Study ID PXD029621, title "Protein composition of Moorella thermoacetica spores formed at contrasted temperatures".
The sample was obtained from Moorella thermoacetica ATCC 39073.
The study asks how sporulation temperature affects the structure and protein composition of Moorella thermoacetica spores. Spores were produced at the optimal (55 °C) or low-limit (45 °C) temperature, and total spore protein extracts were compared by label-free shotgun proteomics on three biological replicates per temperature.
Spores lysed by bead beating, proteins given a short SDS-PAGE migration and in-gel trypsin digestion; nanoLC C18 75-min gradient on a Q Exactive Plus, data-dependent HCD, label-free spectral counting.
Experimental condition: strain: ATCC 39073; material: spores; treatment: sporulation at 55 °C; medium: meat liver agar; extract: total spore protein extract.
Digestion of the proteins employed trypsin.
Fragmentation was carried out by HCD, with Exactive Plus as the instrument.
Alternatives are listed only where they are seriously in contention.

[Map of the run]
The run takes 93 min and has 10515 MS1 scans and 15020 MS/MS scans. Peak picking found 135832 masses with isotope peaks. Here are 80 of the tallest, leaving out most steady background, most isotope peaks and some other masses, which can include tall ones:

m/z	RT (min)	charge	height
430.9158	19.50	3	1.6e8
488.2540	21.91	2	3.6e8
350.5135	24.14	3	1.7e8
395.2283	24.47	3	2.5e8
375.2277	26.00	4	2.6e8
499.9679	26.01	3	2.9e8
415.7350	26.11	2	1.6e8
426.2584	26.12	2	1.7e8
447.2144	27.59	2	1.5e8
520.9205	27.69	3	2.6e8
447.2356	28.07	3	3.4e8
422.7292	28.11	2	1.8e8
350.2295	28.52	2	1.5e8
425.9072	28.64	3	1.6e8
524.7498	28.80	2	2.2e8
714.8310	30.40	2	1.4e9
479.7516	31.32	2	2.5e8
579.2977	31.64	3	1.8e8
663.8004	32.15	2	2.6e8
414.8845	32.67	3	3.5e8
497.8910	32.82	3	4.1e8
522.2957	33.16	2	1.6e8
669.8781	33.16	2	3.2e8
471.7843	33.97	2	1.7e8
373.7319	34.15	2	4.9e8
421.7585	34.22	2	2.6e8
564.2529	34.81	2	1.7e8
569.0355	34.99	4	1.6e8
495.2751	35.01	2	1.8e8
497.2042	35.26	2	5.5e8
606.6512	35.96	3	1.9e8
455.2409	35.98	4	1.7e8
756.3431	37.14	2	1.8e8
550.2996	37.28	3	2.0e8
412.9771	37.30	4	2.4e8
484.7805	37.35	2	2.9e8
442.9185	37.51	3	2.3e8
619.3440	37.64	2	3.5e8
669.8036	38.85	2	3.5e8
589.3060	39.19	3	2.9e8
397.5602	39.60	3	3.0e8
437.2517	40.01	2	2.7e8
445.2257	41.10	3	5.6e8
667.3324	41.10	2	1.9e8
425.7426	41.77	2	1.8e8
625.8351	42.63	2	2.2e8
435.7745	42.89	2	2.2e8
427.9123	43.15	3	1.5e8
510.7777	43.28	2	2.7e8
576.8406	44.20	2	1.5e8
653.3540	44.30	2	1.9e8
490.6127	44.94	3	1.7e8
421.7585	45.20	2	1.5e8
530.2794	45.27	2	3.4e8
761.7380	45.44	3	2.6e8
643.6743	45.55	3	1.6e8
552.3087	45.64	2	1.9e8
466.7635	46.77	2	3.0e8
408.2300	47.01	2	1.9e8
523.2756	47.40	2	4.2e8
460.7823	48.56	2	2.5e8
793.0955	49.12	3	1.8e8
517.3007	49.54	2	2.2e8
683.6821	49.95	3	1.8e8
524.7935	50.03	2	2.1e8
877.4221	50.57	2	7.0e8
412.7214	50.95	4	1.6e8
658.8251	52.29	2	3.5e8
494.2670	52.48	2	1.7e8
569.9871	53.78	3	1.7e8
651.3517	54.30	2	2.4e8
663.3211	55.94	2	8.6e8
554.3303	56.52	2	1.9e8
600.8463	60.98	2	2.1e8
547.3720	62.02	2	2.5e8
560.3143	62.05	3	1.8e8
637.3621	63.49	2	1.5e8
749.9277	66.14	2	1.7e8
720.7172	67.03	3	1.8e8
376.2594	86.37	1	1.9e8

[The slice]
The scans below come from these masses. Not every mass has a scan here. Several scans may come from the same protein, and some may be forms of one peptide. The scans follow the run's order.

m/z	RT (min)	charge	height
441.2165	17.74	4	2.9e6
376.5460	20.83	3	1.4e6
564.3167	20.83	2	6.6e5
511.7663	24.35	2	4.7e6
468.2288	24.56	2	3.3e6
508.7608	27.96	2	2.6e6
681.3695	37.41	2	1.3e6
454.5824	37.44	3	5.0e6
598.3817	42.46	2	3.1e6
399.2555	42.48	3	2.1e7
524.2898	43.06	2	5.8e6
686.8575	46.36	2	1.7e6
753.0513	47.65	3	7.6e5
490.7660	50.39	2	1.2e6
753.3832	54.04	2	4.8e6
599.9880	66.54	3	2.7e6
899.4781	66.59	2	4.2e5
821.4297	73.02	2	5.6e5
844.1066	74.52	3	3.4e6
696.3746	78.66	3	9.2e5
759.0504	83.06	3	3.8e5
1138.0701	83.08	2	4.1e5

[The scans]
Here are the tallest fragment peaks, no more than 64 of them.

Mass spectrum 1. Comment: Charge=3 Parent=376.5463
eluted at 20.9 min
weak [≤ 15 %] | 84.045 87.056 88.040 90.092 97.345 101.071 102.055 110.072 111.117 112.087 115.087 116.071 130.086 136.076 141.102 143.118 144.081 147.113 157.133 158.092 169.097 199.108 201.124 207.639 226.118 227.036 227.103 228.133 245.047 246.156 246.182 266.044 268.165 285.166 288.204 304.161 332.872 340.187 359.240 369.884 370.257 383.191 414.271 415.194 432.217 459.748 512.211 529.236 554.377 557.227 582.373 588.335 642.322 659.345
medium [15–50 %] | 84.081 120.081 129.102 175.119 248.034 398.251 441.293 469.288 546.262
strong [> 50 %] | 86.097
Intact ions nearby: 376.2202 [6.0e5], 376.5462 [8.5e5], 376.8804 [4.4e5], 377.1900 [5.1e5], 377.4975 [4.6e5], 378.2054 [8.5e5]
ID: RAGLALNQER
Confidence: 0.99
Could also be: n/a
Matched peaks:
84.05	Imm-E-18
86.10	Imm-L/I
87.06	Imm-N
101.07	Imm-Q
102.06	Imm-E
112.09	Imm-R-17
158.09	y1-17
175.12	y1
228.13	LN internal
285.17	b3
304.16	y2
370.26	a4
398.25	b4
415.19	y3-17
432.22	y3
441.29	a5
469.29	b5
529.24	y4-17
546.26	y4
554.38	a6
582.37	b6
642.32	y5-17
659.35	y5

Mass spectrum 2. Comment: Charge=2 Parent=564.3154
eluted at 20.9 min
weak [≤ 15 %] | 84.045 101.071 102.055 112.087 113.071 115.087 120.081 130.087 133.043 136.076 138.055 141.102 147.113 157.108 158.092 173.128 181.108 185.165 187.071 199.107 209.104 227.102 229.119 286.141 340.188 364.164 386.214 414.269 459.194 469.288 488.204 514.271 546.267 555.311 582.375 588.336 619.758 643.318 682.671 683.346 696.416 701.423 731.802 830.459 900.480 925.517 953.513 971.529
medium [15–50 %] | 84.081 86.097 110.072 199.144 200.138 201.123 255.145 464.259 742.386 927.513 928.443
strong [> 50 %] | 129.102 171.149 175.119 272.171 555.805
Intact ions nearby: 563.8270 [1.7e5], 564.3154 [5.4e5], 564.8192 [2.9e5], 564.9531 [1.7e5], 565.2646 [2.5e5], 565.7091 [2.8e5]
The same neutral mass as scan 1, in a different charge state and at about the same time. The peaks in common include that scan's b5, b6, y1 and y4.
ID: RAGLALNQER
Confidence: 0.99
Could also be: n/a
Matched peaks:
84.05	Imm-E-18
86.10	Imm-L/I
101.07	Imm-Q
102.06	Imm-E
112.09	Imm-R-17
157.11	y1-18
158.09	y1-17
175.12	y1
469.29	b5
546.27	y4
555.31	precursor-18^2
555.81	precursor-17^2
582.38	b6
696.42	b7
900.48	y8
925.52	a9
953.51	b9
971.53	y9
Probably co-isolated: VVGEVEQGPGR/2 at m/z 563.80, with b2 199.14, y4 386.21, y5 514.27, y6 643.32, y7 742.39, y9 928.44

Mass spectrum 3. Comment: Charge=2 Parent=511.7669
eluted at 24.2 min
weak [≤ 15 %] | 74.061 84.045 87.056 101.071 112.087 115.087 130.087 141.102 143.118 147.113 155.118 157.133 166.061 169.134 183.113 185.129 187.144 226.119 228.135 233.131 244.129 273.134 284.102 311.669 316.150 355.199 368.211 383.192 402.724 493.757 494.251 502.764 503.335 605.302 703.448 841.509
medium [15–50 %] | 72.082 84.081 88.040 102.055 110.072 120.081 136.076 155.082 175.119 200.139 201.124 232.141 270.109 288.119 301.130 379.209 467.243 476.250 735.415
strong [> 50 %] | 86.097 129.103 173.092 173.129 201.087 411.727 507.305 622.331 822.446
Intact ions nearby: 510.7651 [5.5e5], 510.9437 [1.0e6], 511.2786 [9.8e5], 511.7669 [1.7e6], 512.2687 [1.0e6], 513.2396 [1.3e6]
ID: AESIDKFGR
Confidence: 0.99
Could also be: n/a
Matched peaks:
84.05	Imm-E-18
84.08	Imm-K-17
86.10	Imm-L/I
88.04	Imm-D
102.06	Imm-E
112.09	Imm-R-17
120.08	Imm-F
173.09	a2
173.13	SI-28 internal
175.12	y1
183.11	SI-18 internal
201.09	b2
201.12	SI internal
232.14	y2
244.13	DK internal
270.11	b3-18
288.12	b3
311.67	y5^2
316.15	SID internal
368.21	y6^2
379.21	y3
383.19	b4-18
402.72	y7-18^2
411.73	y7^2
467.24	y8-18^2
476.25	y8^2
502.76	precursor-18^2
507.31	y4
605.30	y5-17
622.33	y5
735.42	y6
822.45	y7

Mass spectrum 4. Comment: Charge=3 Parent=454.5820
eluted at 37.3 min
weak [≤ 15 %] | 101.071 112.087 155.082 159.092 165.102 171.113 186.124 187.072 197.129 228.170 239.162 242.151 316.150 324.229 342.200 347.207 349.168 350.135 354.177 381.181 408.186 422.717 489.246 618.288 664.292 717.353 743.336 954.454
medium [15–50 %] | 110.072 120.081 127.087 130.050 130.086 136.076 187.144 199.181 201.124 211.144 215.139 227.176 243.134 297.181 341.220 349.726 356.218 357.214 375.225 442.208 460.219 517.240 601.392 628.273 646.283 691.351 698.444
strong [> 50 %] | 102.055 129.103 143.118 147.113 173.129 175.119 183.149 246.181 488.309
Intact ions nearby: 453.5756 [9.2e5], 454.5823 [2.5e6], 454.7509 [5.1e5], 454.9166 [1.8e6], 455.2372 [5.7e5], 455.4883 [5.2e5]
ID: EGKYGEPIIEVK
Confidence: 0.99
Could also be: n/a
Matched peaks:
102.06	a1
129.10	y1-18
130.09	y1-17
136.08	Imm-Y
147.11	y1
183.15	PI-28 internal
186.12	GK internal
187.07	b2
199.18	II-28 internal
211.14	PI internal
215.14	IE-28 internal
227.18	II internal
228.17	y2-18
243.13	IE internal
246.18	y2
324.23	PII internal
342.20	IEV internal
349.73	y6^2
350.14	YGE internal
356.22	IIE internal
357.21	y3-18
375.23	y3
381.18	b7^2
460.22	b4-18
488.31	y4
517.24	b5-18
601.39	y5
646.28	b6-18
664.29	b6
698.44	y6
743.34	b7-18

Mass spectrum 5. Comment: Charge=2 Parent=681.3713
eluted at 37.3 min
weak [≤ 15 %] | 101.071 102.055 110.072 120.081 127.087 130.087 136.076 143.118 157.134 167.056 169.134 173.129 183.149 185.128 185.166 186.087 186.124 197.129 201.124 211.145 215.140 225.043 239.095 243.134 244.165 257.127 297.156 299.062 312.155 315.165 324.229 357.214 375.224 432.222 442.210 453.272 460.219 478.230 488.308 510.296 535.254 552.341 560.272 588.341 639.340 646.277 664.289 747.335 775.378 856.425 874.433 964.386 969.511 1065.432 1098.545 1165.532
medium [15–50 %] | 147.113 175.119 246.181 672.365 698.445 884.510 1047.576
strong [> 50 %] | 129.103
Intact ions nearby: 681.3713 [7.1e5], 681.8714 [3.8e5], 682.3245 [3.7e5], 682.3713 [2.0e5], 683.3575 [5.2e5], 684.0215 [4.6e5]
The same neutral mass as scan 4, in a different charge state and at about the same time. Shared peaks include scan 4's b6, y1, y2, y3, y4 and y6.
ID: EGKYGEPIIEVK
Confidence: 0.99
Could also be: n/a
Matched peaks:
102.06	a1
129.10	y1-18
130.09	y1-17
136.08	Imm-Y
147.11	y1
183.15	PI-28 internal
186.12	GK internal
211.15	PI internal
215.14	IE-28 internal
243.13	IE internal
246.18	y2
297.16	b3-18
315.17	b3
324.23	PII internal
357.21	y3-18
375.22	y3
453.27	EPII internal
460.22	b4-18
478.23	b4
488.31	y4
535.25	b5
552.34	PIIEV internal
588.34	y10^2
664.29	b6
672.37	precursor-18^2
698.45	y6
856.43	b8-18
874.43	b8
884.51	y8
969.51	b9-18
1047.58	y9
1098.55	b10-18

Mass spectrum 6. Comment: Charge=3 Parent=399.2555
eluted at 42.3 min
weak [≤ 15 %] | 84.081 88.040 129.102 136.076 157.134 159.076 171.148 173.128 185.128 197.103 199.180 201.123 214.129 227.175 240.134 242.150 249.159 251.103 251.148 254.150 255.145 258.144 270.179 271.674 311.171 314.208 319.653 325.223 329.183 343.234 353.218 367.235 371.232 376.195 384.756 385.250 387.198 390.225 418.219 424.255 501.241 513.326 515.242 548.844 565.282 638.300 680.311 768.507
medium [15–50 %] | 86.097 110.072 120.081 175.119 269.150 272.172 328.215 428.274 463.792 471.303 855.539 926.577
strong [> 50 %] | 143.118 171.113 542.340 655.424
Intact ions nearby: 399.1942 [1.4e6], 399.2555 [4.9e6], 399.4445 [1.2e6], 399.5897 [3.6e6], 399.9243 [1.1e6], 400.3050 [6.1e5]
ID: VAVASILAAKPR
Confidence: 0.99
Could also be: n/a
Matched peaks:
84.08	Imm-K-17
86.10	Imm-L/I
143.12	a2
157.13	LA-28 internal
159.08	AS internal
171.11	b2
173.13	SI-28 internal
175.12	y1
185.13	LA internal
199.18	IL-28 internal
201.12	SI internal
227.18	IL internal
240.13	VAS-18 internal
242.15	AVA internal
255.15	y2-17
258.14	VAS internal
270.18	b3
271.67	y5^2
272.17	y2
314.21	SIL internal
328.22	y6^2
329.18	AVAS internal
384.76	y7^2
428.27	y8^2
463.79	y9^2
471.30	y4
513.33	y10^2
542.34	y5
548.84	y11^2
655.42	y6
768.51	y7
855.54	y8
926.58	y9

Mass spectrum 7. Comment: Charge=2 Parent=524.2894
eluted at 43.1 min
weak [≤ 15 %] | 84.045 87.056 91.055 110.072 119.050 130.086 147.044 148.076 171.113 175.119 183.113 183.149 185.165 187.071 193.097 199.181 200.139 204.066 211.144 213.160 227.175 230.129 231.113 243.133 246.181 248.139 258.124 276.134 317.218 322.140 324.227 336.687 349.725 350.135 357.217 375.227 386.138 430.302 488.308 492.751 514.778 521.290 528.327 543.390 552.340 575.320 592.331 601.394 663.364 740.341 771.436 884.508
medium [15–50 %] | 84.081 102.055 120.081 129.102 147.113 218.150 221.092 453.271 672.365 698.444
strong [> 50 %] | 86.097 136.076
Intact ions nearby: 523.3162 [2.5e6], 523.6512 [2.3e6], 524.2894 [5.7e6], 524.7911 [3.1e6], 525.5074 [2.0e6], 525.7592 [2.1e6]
Compared with scan 4, this peptide measures about 314.16 Da lighter. The peaks in common include that scan's y1, y2, y3, y4, y5, y6 and y6^2. Shifted by that mass: that scan's b6 to 350.14 (b3 here).
ID: YGEPIIEVK
Confidence: 0.99
Could also be: n/a
Matched peaks:
84.05	Imm-E-18
84.08	Imm-K-17
86.10	Imm-L/I
102.06	Imm-E
129.10	y1-18
130.09	y1-17
136.08	Imm-Y
147.11	y1
183.15	PI-28 internal
187.07	GE internal
193.10	a2
199.18	II-28 internal
211.14	PI internal
221.09	b2
227.18	II internal
243.13	IE internal
246.18	y2
322.14	a3
324.23	PII internal
349.73	y6^2
350.14	b3
357.22	y3-18
375.23	y3
453.27	EPII internal
488.31	y4
552.34	PIIEV internal
601.39	y5
698.44	y6
884.51	y8

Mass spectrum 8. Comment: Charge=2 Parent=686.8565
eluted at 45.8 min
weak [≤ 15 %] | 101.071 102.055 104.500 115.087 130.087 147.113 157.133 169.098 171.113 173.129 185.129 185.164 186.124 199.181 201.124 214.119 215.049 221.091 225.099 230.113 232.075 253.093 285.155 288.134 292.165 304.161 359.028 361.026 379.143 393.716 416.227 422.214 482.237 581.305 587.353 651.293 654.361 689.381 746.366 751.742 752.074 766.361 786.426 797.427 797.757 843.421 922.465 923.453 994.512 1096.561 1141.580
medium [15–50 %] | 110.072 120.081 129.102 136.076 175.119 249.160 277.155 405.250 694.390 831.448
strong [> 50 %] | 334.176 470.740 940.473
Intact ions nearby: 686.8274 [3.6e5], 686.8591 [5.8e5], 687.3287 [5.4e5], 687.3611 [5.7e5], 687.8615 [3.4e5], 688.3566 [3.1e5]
ID: LYGVPPAEIEER
Confidence: 0.99
Could also be: n/a
Matched peaks:
102.06	Imm-E
136.08	Imm-Y
169.10	PA internal
175.12	y1
221.09	YG internal
249.16	a2
277.16	b2
304.16	y2
334.18	b3
422.21	y7^2
470.74	y8^2
746.37	y6
843.42	y7
922.47	y8-18
923.45	y8-17
940.47	y8
1096.56	y10

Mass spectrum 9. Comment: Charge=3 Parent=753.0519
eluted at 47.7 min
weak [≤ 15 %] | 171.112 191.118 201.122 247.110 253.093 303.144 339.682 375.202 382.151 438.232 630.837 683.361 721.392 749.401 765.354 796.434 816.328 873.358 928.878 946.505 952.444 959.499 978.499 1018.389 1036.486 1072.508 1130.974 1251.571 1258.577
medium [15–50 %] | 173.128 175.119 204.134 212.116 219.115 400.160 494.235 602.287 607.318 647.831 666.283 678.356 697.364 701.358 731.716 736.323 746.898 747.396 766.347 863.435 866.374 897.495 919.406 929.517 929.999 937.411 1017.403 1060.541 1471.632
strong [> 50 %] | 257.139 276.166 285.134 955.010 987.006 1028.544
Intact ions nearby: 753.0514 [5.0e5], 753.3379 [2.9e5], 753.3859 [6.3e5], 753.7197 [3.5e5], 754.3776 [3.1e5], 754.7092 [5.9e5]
ID: HFN[Deamidated]GLLRPTAGEVVVAGM[Oxidation]DTR
Confidence: 0.98
Could also be: n/a
Matched peaks:
175.12	y1
257.14	a2
276.17	y2
285.13	b2
382.15	b3-18
400.16	b3
602.29	y12-17^2
647.83	b12^2
666.28	y6
697.36	b13^2
701.36	y7-64
731.72	precursor-64^3
746.90	b14^2
747.40	b14^2 isotope
765.35	y7
796.43	b15^2
955.01	y19-64^2
978.50	y19-17^2
987.01	y19^2
1028.54	y20-64^2
1060.54	y20^2

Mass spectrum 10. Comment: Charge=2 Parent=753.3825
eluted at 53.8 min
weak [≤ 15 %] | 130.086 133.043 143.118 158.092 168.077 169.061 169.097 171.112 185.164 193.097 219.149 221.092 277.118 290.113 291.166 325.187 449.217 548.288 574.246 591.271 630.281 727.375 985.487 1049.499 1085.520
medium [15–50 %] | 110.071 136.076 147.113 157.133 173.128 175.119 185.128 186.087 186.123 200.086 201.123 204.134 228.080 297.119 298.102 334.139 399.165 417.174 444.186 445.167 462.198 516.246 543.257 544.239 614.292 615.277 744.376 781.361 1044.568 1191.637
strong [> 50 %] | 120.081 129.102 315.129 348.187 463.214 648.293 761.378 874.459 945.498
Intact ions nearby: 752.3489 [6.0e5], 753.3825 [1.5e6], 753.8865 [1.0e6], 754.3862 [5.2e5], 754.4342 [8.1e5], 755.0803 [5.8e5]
ID: QGEFVAILGQN[Deamidated]GSGK
Confidence: 0.99
Could also be: n/a
Matched peaks:
120.08	Imm-F
129.10	y1-18
130.09	y1-17
143.12	VA-28 internal
147.11	y1
157.13	AI-28 internal
158.09	a2
168.08	b2-18
169.06	b2-17
171.11	VA internal
185.13	AI internal
186.09	b2
186.12	y2-18
204.13	y2
277.12	EF internal
291.17	y3
297.12	b3-18
298.10	b3-17
315.13	b3
334.14	GEF internal
348.19	y4
444.19	b4-18
445.17	b4-17
462.20	b4
463.21	y5
543.26	b5-18
544.24	b5-17
574.25	y6-17
591.27	y6
614.29	b6-18
615.28	b6-17
630.28	y7-18
648.29	y7
727.38	b7-18
744.38	precursor-18^2
761.38	y8
874.46	y9
945.50	y10
1044.57	y11
1191.64	y12

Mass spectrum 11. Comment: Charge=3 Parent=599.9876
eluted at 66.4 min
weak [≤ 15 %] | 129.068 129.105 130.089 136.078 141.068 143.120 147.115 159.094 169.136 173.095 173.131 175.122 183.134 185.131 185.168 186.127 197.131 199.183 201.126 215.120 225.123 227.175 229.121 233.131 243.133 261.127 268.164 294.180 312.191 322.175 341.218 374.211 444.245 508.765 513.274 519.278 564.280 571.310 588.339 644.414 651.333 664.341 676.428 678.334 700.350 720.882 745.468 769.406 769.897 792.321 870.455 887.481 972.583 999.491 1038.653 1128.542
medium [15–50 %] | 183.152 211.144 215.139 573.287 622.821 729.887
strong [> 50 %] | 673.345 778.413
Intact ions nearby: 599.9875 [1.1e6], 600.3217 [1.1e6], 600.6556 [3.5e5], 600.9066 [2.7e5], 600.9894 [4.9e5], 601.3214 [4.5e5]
ID: ELPLTVEEGLEAWRR
Confidence: 0.99
Could also be: n/a
Matched peaks:
211.14	LP internal
215.14	a2
225.12	b2-18
243.13	b2
312.19	a3
322.18	b3-18
444.25	y7^2
508.77	y8^2
519.28	y13^3
564.28	y9-18^2
571.31	y4-17
573.29	y9^2
588.34	y4
622.82	y10^2
664.34	y11-18^2
673.35	y11^2
700.35	y5-17
720.88	y12-18^2
729.89	y12^2
769.41	y13-18^2
769.90	y13-17^2
778.41	y13^2
870.46	y7-17
887.48	y7
999.49	y8-17
1128.54	y9-17

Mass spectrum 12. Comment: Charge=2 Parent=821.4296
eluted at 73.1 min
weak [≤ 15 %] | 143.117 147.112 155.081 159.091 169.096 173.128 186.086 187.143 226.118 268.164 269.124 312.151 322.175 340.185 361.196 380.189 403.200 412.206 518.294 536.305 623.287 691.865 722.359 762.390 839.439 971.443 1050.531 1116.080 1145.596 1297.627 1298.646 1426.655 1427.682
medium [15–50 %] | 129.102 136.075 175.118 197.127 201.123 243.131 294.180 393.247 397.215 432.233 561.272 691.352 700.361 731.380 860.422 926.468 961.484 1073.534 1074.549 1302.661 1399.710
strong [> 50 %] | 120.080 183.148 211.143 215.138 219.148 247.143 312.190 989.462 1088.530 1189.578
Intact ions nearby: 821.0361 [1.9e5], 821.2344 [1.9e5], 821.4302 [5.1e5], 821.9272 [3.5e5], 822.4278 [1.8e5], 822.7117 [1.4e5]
Compared with scan 11, this peptide measures about 156.10 Da lighter. The peaks in common include that scan's b2. Shifted by that mass, divided by the ion's charge: scan 11's y4 to 432.23 (y3 here), y7 to 731.38 (y6 here), y13^2 to 700.36 (y12^2 here).
ID: ELPLTVEEGLEAWR
Confidence: 0.99
Could also be: n/a
Matched peaks:
159.09	Imm-W
173.13	TV-28 internal
175.12	y1
183.15	LP-28 internal
201.12	TV internal
211.14	LP internal
215.14	a2
243.13	b2
312.19	a3
322.18	b3-18
340.19	b3
361.20	y2
432.23	y3
536.31	b5-18
561.27	y4
691.35	y12-18^2
700.36	y12^2
731.38	y6
860.42	y7
989.46	y8
1088.53	y9
1189.58	y10
1302.66	y11
1399.71	y12

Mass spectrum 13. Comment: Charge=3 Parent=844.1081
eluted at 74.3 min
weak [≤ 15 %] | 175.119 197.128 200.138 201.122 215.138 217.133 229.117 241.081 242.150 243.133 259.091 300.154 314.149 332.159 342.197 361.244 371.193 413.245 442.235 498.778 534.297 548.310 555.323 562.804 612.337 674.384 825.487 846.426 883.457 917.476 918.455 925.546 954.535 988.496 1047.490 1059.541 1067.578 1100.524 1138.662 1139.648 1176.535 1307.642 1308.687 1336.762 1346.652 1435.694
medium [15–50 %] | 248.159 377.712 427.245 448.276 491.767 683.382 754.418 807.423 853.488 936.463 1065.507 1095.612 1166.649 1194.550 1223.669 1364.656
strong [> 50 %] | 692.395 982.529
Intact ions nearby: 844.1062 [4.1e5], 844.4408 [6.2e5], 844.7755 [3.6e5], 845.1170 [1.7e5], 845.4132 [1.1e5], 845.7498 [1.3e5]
ID: VRDALQAVELAGLEEEDPFSLTK
Confidence: 0.99
Could also be: n/a
Matched peaks:
197.13	LT-18 internal
201.12	SL internal
215.14	LT internal
229.12	VE internal
241.08	EE-18 internal
242.15	LQ internal
243.13	EL internal
248.16	y2
259.09	EE internal
300.15	DAL internal
314.15	PFS-18 internal
332.16	PFS internal
342.20	b6^2
361.24	y3
371.19	ELAG internal
377.71	b7^2
427.25	b8^2
442.24	b4
448.28	y4
491.77	b9^2
548.31	b10^2
555.32	b5
612.34	b12^2
674.38	y6-18
683.38	b6
692.40	y6
754.42	b7
807.42	y7
825.49	a8
853.49	b8
918.46	y8-18
936.46	y8
954.54	a9
982.53	b9
988.50	y18^2
1047.49	y9-18
1065.51	y9
1095.61	b10
1138.66	a11
1166.65	b11
1176.54	y10-18
1194.55	y10
1223.67	b12
1307.64	y11
1336.76	b13
1346.65	y12-18
1364.66	y12
1435.69	y13

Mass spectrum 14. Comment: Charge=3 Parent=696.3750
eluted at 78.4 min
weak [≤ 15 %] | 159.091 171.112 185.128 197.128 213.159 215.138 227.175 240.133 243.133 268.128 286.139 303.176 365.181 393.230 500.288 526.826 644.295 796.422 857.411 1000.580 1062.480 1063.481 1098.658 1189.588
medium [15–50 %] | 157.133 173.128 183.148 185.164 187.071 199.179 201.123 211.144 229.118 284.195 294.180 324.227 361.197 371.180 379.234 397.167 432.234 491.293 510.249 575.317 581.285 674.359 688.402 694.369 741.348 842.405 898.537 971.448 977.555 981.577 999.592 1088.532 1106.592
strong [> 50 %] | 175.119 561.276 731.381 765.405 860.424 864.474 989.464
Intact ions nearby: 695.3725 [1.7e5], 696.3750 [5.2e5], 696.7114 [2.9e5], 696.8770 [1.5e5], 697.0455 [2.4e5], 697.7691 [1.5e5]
Relative to scan 12, the neutral mass is about 445.26 Da heavier. Recurring here: scan 12's y2, y3, y4, y6, y7, y8, y9 and y10. Shifted by that mass: scan 12's b2 to 688.40 (b6 here).
ID: LGFKELPLTVEEGLEAWR
Confidence: 0.99
Could also be: n/a
Matched peaks:
159.09	Imm-W
171.11	b2
173.13	TV-28 internal
175.12	y1
183.15	LP-28 internal
197.13	LT-18 internal
201.12	TV internal
211.14	LP internal
215.14	LT internal
229.12	VE internal
243.13	EL internal
324.23	LPL internal
361.20	y2
393.23	b7^2
432.23	y3
491.29	b9-18^2
561.28	y4
575.32	b5
674.36	y5
688.40	b6
731.38	y6
842.41	y7-18
860.42	y7
898.54	b8
971.45	y8-18
981.58	b9-18
989.46	y8
999.59	b9
1088.53	y9
1098.66	b10
1189.59	y10
Probably co-isolated: EGITAPLLILGYTPPEDAGR/3 at m/z 695.04, with b2 187.07, y3 303.18, y6 644.30, y7 741.35, y10 1062.48

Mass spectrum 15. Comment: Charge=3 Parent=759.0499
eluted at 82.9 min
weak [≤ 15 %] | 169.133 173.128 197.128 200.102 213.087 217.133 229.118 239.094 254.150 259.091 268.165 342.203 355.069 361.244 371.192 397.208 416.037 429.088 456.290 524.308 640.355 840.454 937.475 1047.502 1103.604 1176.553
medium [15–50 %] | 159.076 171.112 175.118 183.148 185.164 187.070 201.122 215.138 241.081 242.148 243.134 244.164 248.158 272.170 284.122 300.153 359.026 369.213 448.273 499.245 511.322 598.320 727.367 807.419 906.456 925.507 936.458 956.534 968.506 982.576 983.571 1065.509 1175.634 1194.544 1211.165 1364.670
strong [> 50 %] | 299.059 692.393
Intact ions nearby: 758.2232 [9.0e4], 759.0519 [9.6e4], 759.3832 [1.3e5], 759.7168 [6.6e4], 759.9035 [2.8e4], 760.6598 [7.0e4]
Relative to scan 13, the neutral mass is about 255.17 Da lighter. Shared peaks include that scan's y3, y4, y6, y7, y8, y9, y10 and y12. Shifted by that mass: that scan's b5 to 300.15 (b3 here), b7 to 499.25 (b5 here), b8 to 598.32 (b6 here), b9 to 727.37 (b7 here), b10 to 840.45 (b8 here).
ID: DALQAVELAGLEEEDPFSLTK
Confidence: 0.99
Could also be: n/a
Matched peaks:
159.08	a2
187.07	b2
242.15	LAG internal
248.16	y2
300.15	b3
342.20	VEL internal
361.24	y3
371.19	ELAG internal
448.27	y4
499.25	b5
598.32	b6
692.39	y6
727.37	b7
807.42	y7
840.45	b8
936.46	y8
968.51	b10
1047.50	y9-18
1065.51	y9
1176.55	y10-18
1194.54	y10
1364.67	y12

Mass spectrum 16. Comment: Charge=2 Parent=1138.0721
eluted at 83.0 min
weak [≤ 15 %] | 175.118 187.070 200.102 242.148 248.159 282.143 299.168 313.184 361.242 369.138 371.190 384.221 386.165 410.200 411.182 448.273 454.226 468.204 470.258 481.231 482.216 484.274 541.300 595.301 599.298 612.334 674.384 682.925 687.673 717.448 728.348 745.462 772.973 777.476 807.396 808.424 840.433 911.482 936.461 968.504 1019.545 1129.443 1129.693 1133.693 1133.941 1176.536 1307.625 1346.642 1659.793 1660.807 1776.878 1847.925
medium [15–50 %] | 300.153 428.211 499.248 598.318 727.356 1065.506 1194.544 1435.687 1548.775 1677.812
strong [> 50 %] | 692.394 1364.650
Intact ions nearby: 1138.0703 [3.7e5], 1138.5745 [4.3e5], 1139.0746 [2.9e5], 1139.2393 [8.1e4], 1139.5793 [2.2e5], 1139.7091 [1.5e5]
The same neutral mass as scan 15, at another charge and at about the same time. Shared peaks include scan 15's y2, y3, y4, y6, y8, y9, y10 and y12.
ID: DALQAVELAGLEEEDPFSLTK
Confidence: 0.99
Could also be: n/a
Matched peaks:
187.07	b2
200.10	QA internal
242.15	LQ internal
248.16	y2
282.14	b3-18
299.17	QAV internal
300.15	b3
313.18	ALQ internal
361.24	y3
371.19	ELAG internal
384.22	ALQA internal
410.20	b4-18
411.18	b4-17
428.21	b4
448.27	y4
499.25	b5
598.32	b6
674.38	y6-18
692.39	y6
727.36	b7
840.43	b8
911.48	b9
936.46	y8
968.50	b10
1065.51	y9
1176.54	y10-18
1194.54	y10
1307.63	y11
1346.64	y12-18
1364.65	y12
1435.69	y13
1548.78	y14
1659.79	y15-18
1660.81	y15-18 isotope
1677.81	y15
1776.88	y16
1847.93	y17

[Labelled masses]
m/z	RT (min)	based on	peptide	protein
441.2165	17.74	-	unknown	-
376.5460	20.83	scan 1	RAGLALNQER	ABC transporter related protein (Q2RKL4)
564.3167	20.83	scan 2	RAGLALNQER	ABC transporter related protein (Q2RKL4)
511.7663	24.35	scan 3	AESIDKFGR	ABC transporter related protein (Q2RKL4)
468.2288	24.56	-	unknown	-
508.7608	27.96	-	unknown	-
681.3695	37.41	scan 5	EGKYGEPIIEVK	ABC transporter related protein (Q2RKL4)
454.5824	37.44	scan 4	EGKYGEPIIEVK	ABC transporter related protein (Q2RKL4)
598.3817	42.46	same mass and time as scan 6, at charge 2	VAVASILAAKPR	ABC transporter related protein (Q2RKL4)
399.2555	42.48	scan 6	VAVASILAAKPR	ABC transporter related protein (Q2RKL4)
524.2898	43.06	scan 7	YGEPIIEVK	ABC transporter related protein (Q2RKL4)
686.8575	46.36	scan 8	LYGVPPAEIEER	ABC transporter related protein (Q2RKL4)
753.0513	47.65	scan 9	HFN[Deamidated]GLLRPTAGEVVVAGM[Oxidation]DTR	ABC transporter related protein (Q2RKL4)
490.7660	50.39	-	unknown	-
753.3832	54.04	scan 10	QGEFVAILGQN[Deamidated]GSGK	ABC transporter related protein (Q2RKL4)
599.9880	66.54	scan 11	ELPLTVEEGLEAWRR	ABC transporter related protein (Q2RKL4)
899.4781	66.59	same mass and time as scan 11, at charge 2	ELPLTVEEGLEAWRR	ABC transporter related protein (Q2RKL4)
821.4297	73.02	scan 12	ELPLTVEEGLEAWR	ABC transporter related protein (Q2RKL4)
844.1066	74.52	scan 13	VRDALQAVELAGLEEEDPFSLTK	ABC transporter related protein (Q2RKL4)
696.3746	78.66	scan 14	LGFKELPLTVEEGLEAWR	ABC transporter related protein (Q2RKL4)
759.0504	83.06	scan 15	DALQAVELAGLEEEDPFSLTK	ABC transporter related protein (Q2RKL4)
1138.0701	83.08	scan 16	DALQAVELAGLEEEDPFSLTK	ABC transporter related protein (Q2RKL4)

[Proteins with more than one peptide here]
- Scans 1, 2, 3, 4, 5, 6, 7, 8, 9, 10, 11, 12, 13, 14, 15 and 16: 13 peptides of ABC transporter related protein (Moth_0707, Q2RKL4). These scans cover residues 254-281, 294-305, 327-341, 347-376, 404-438 and 444-455 of its 568 residues.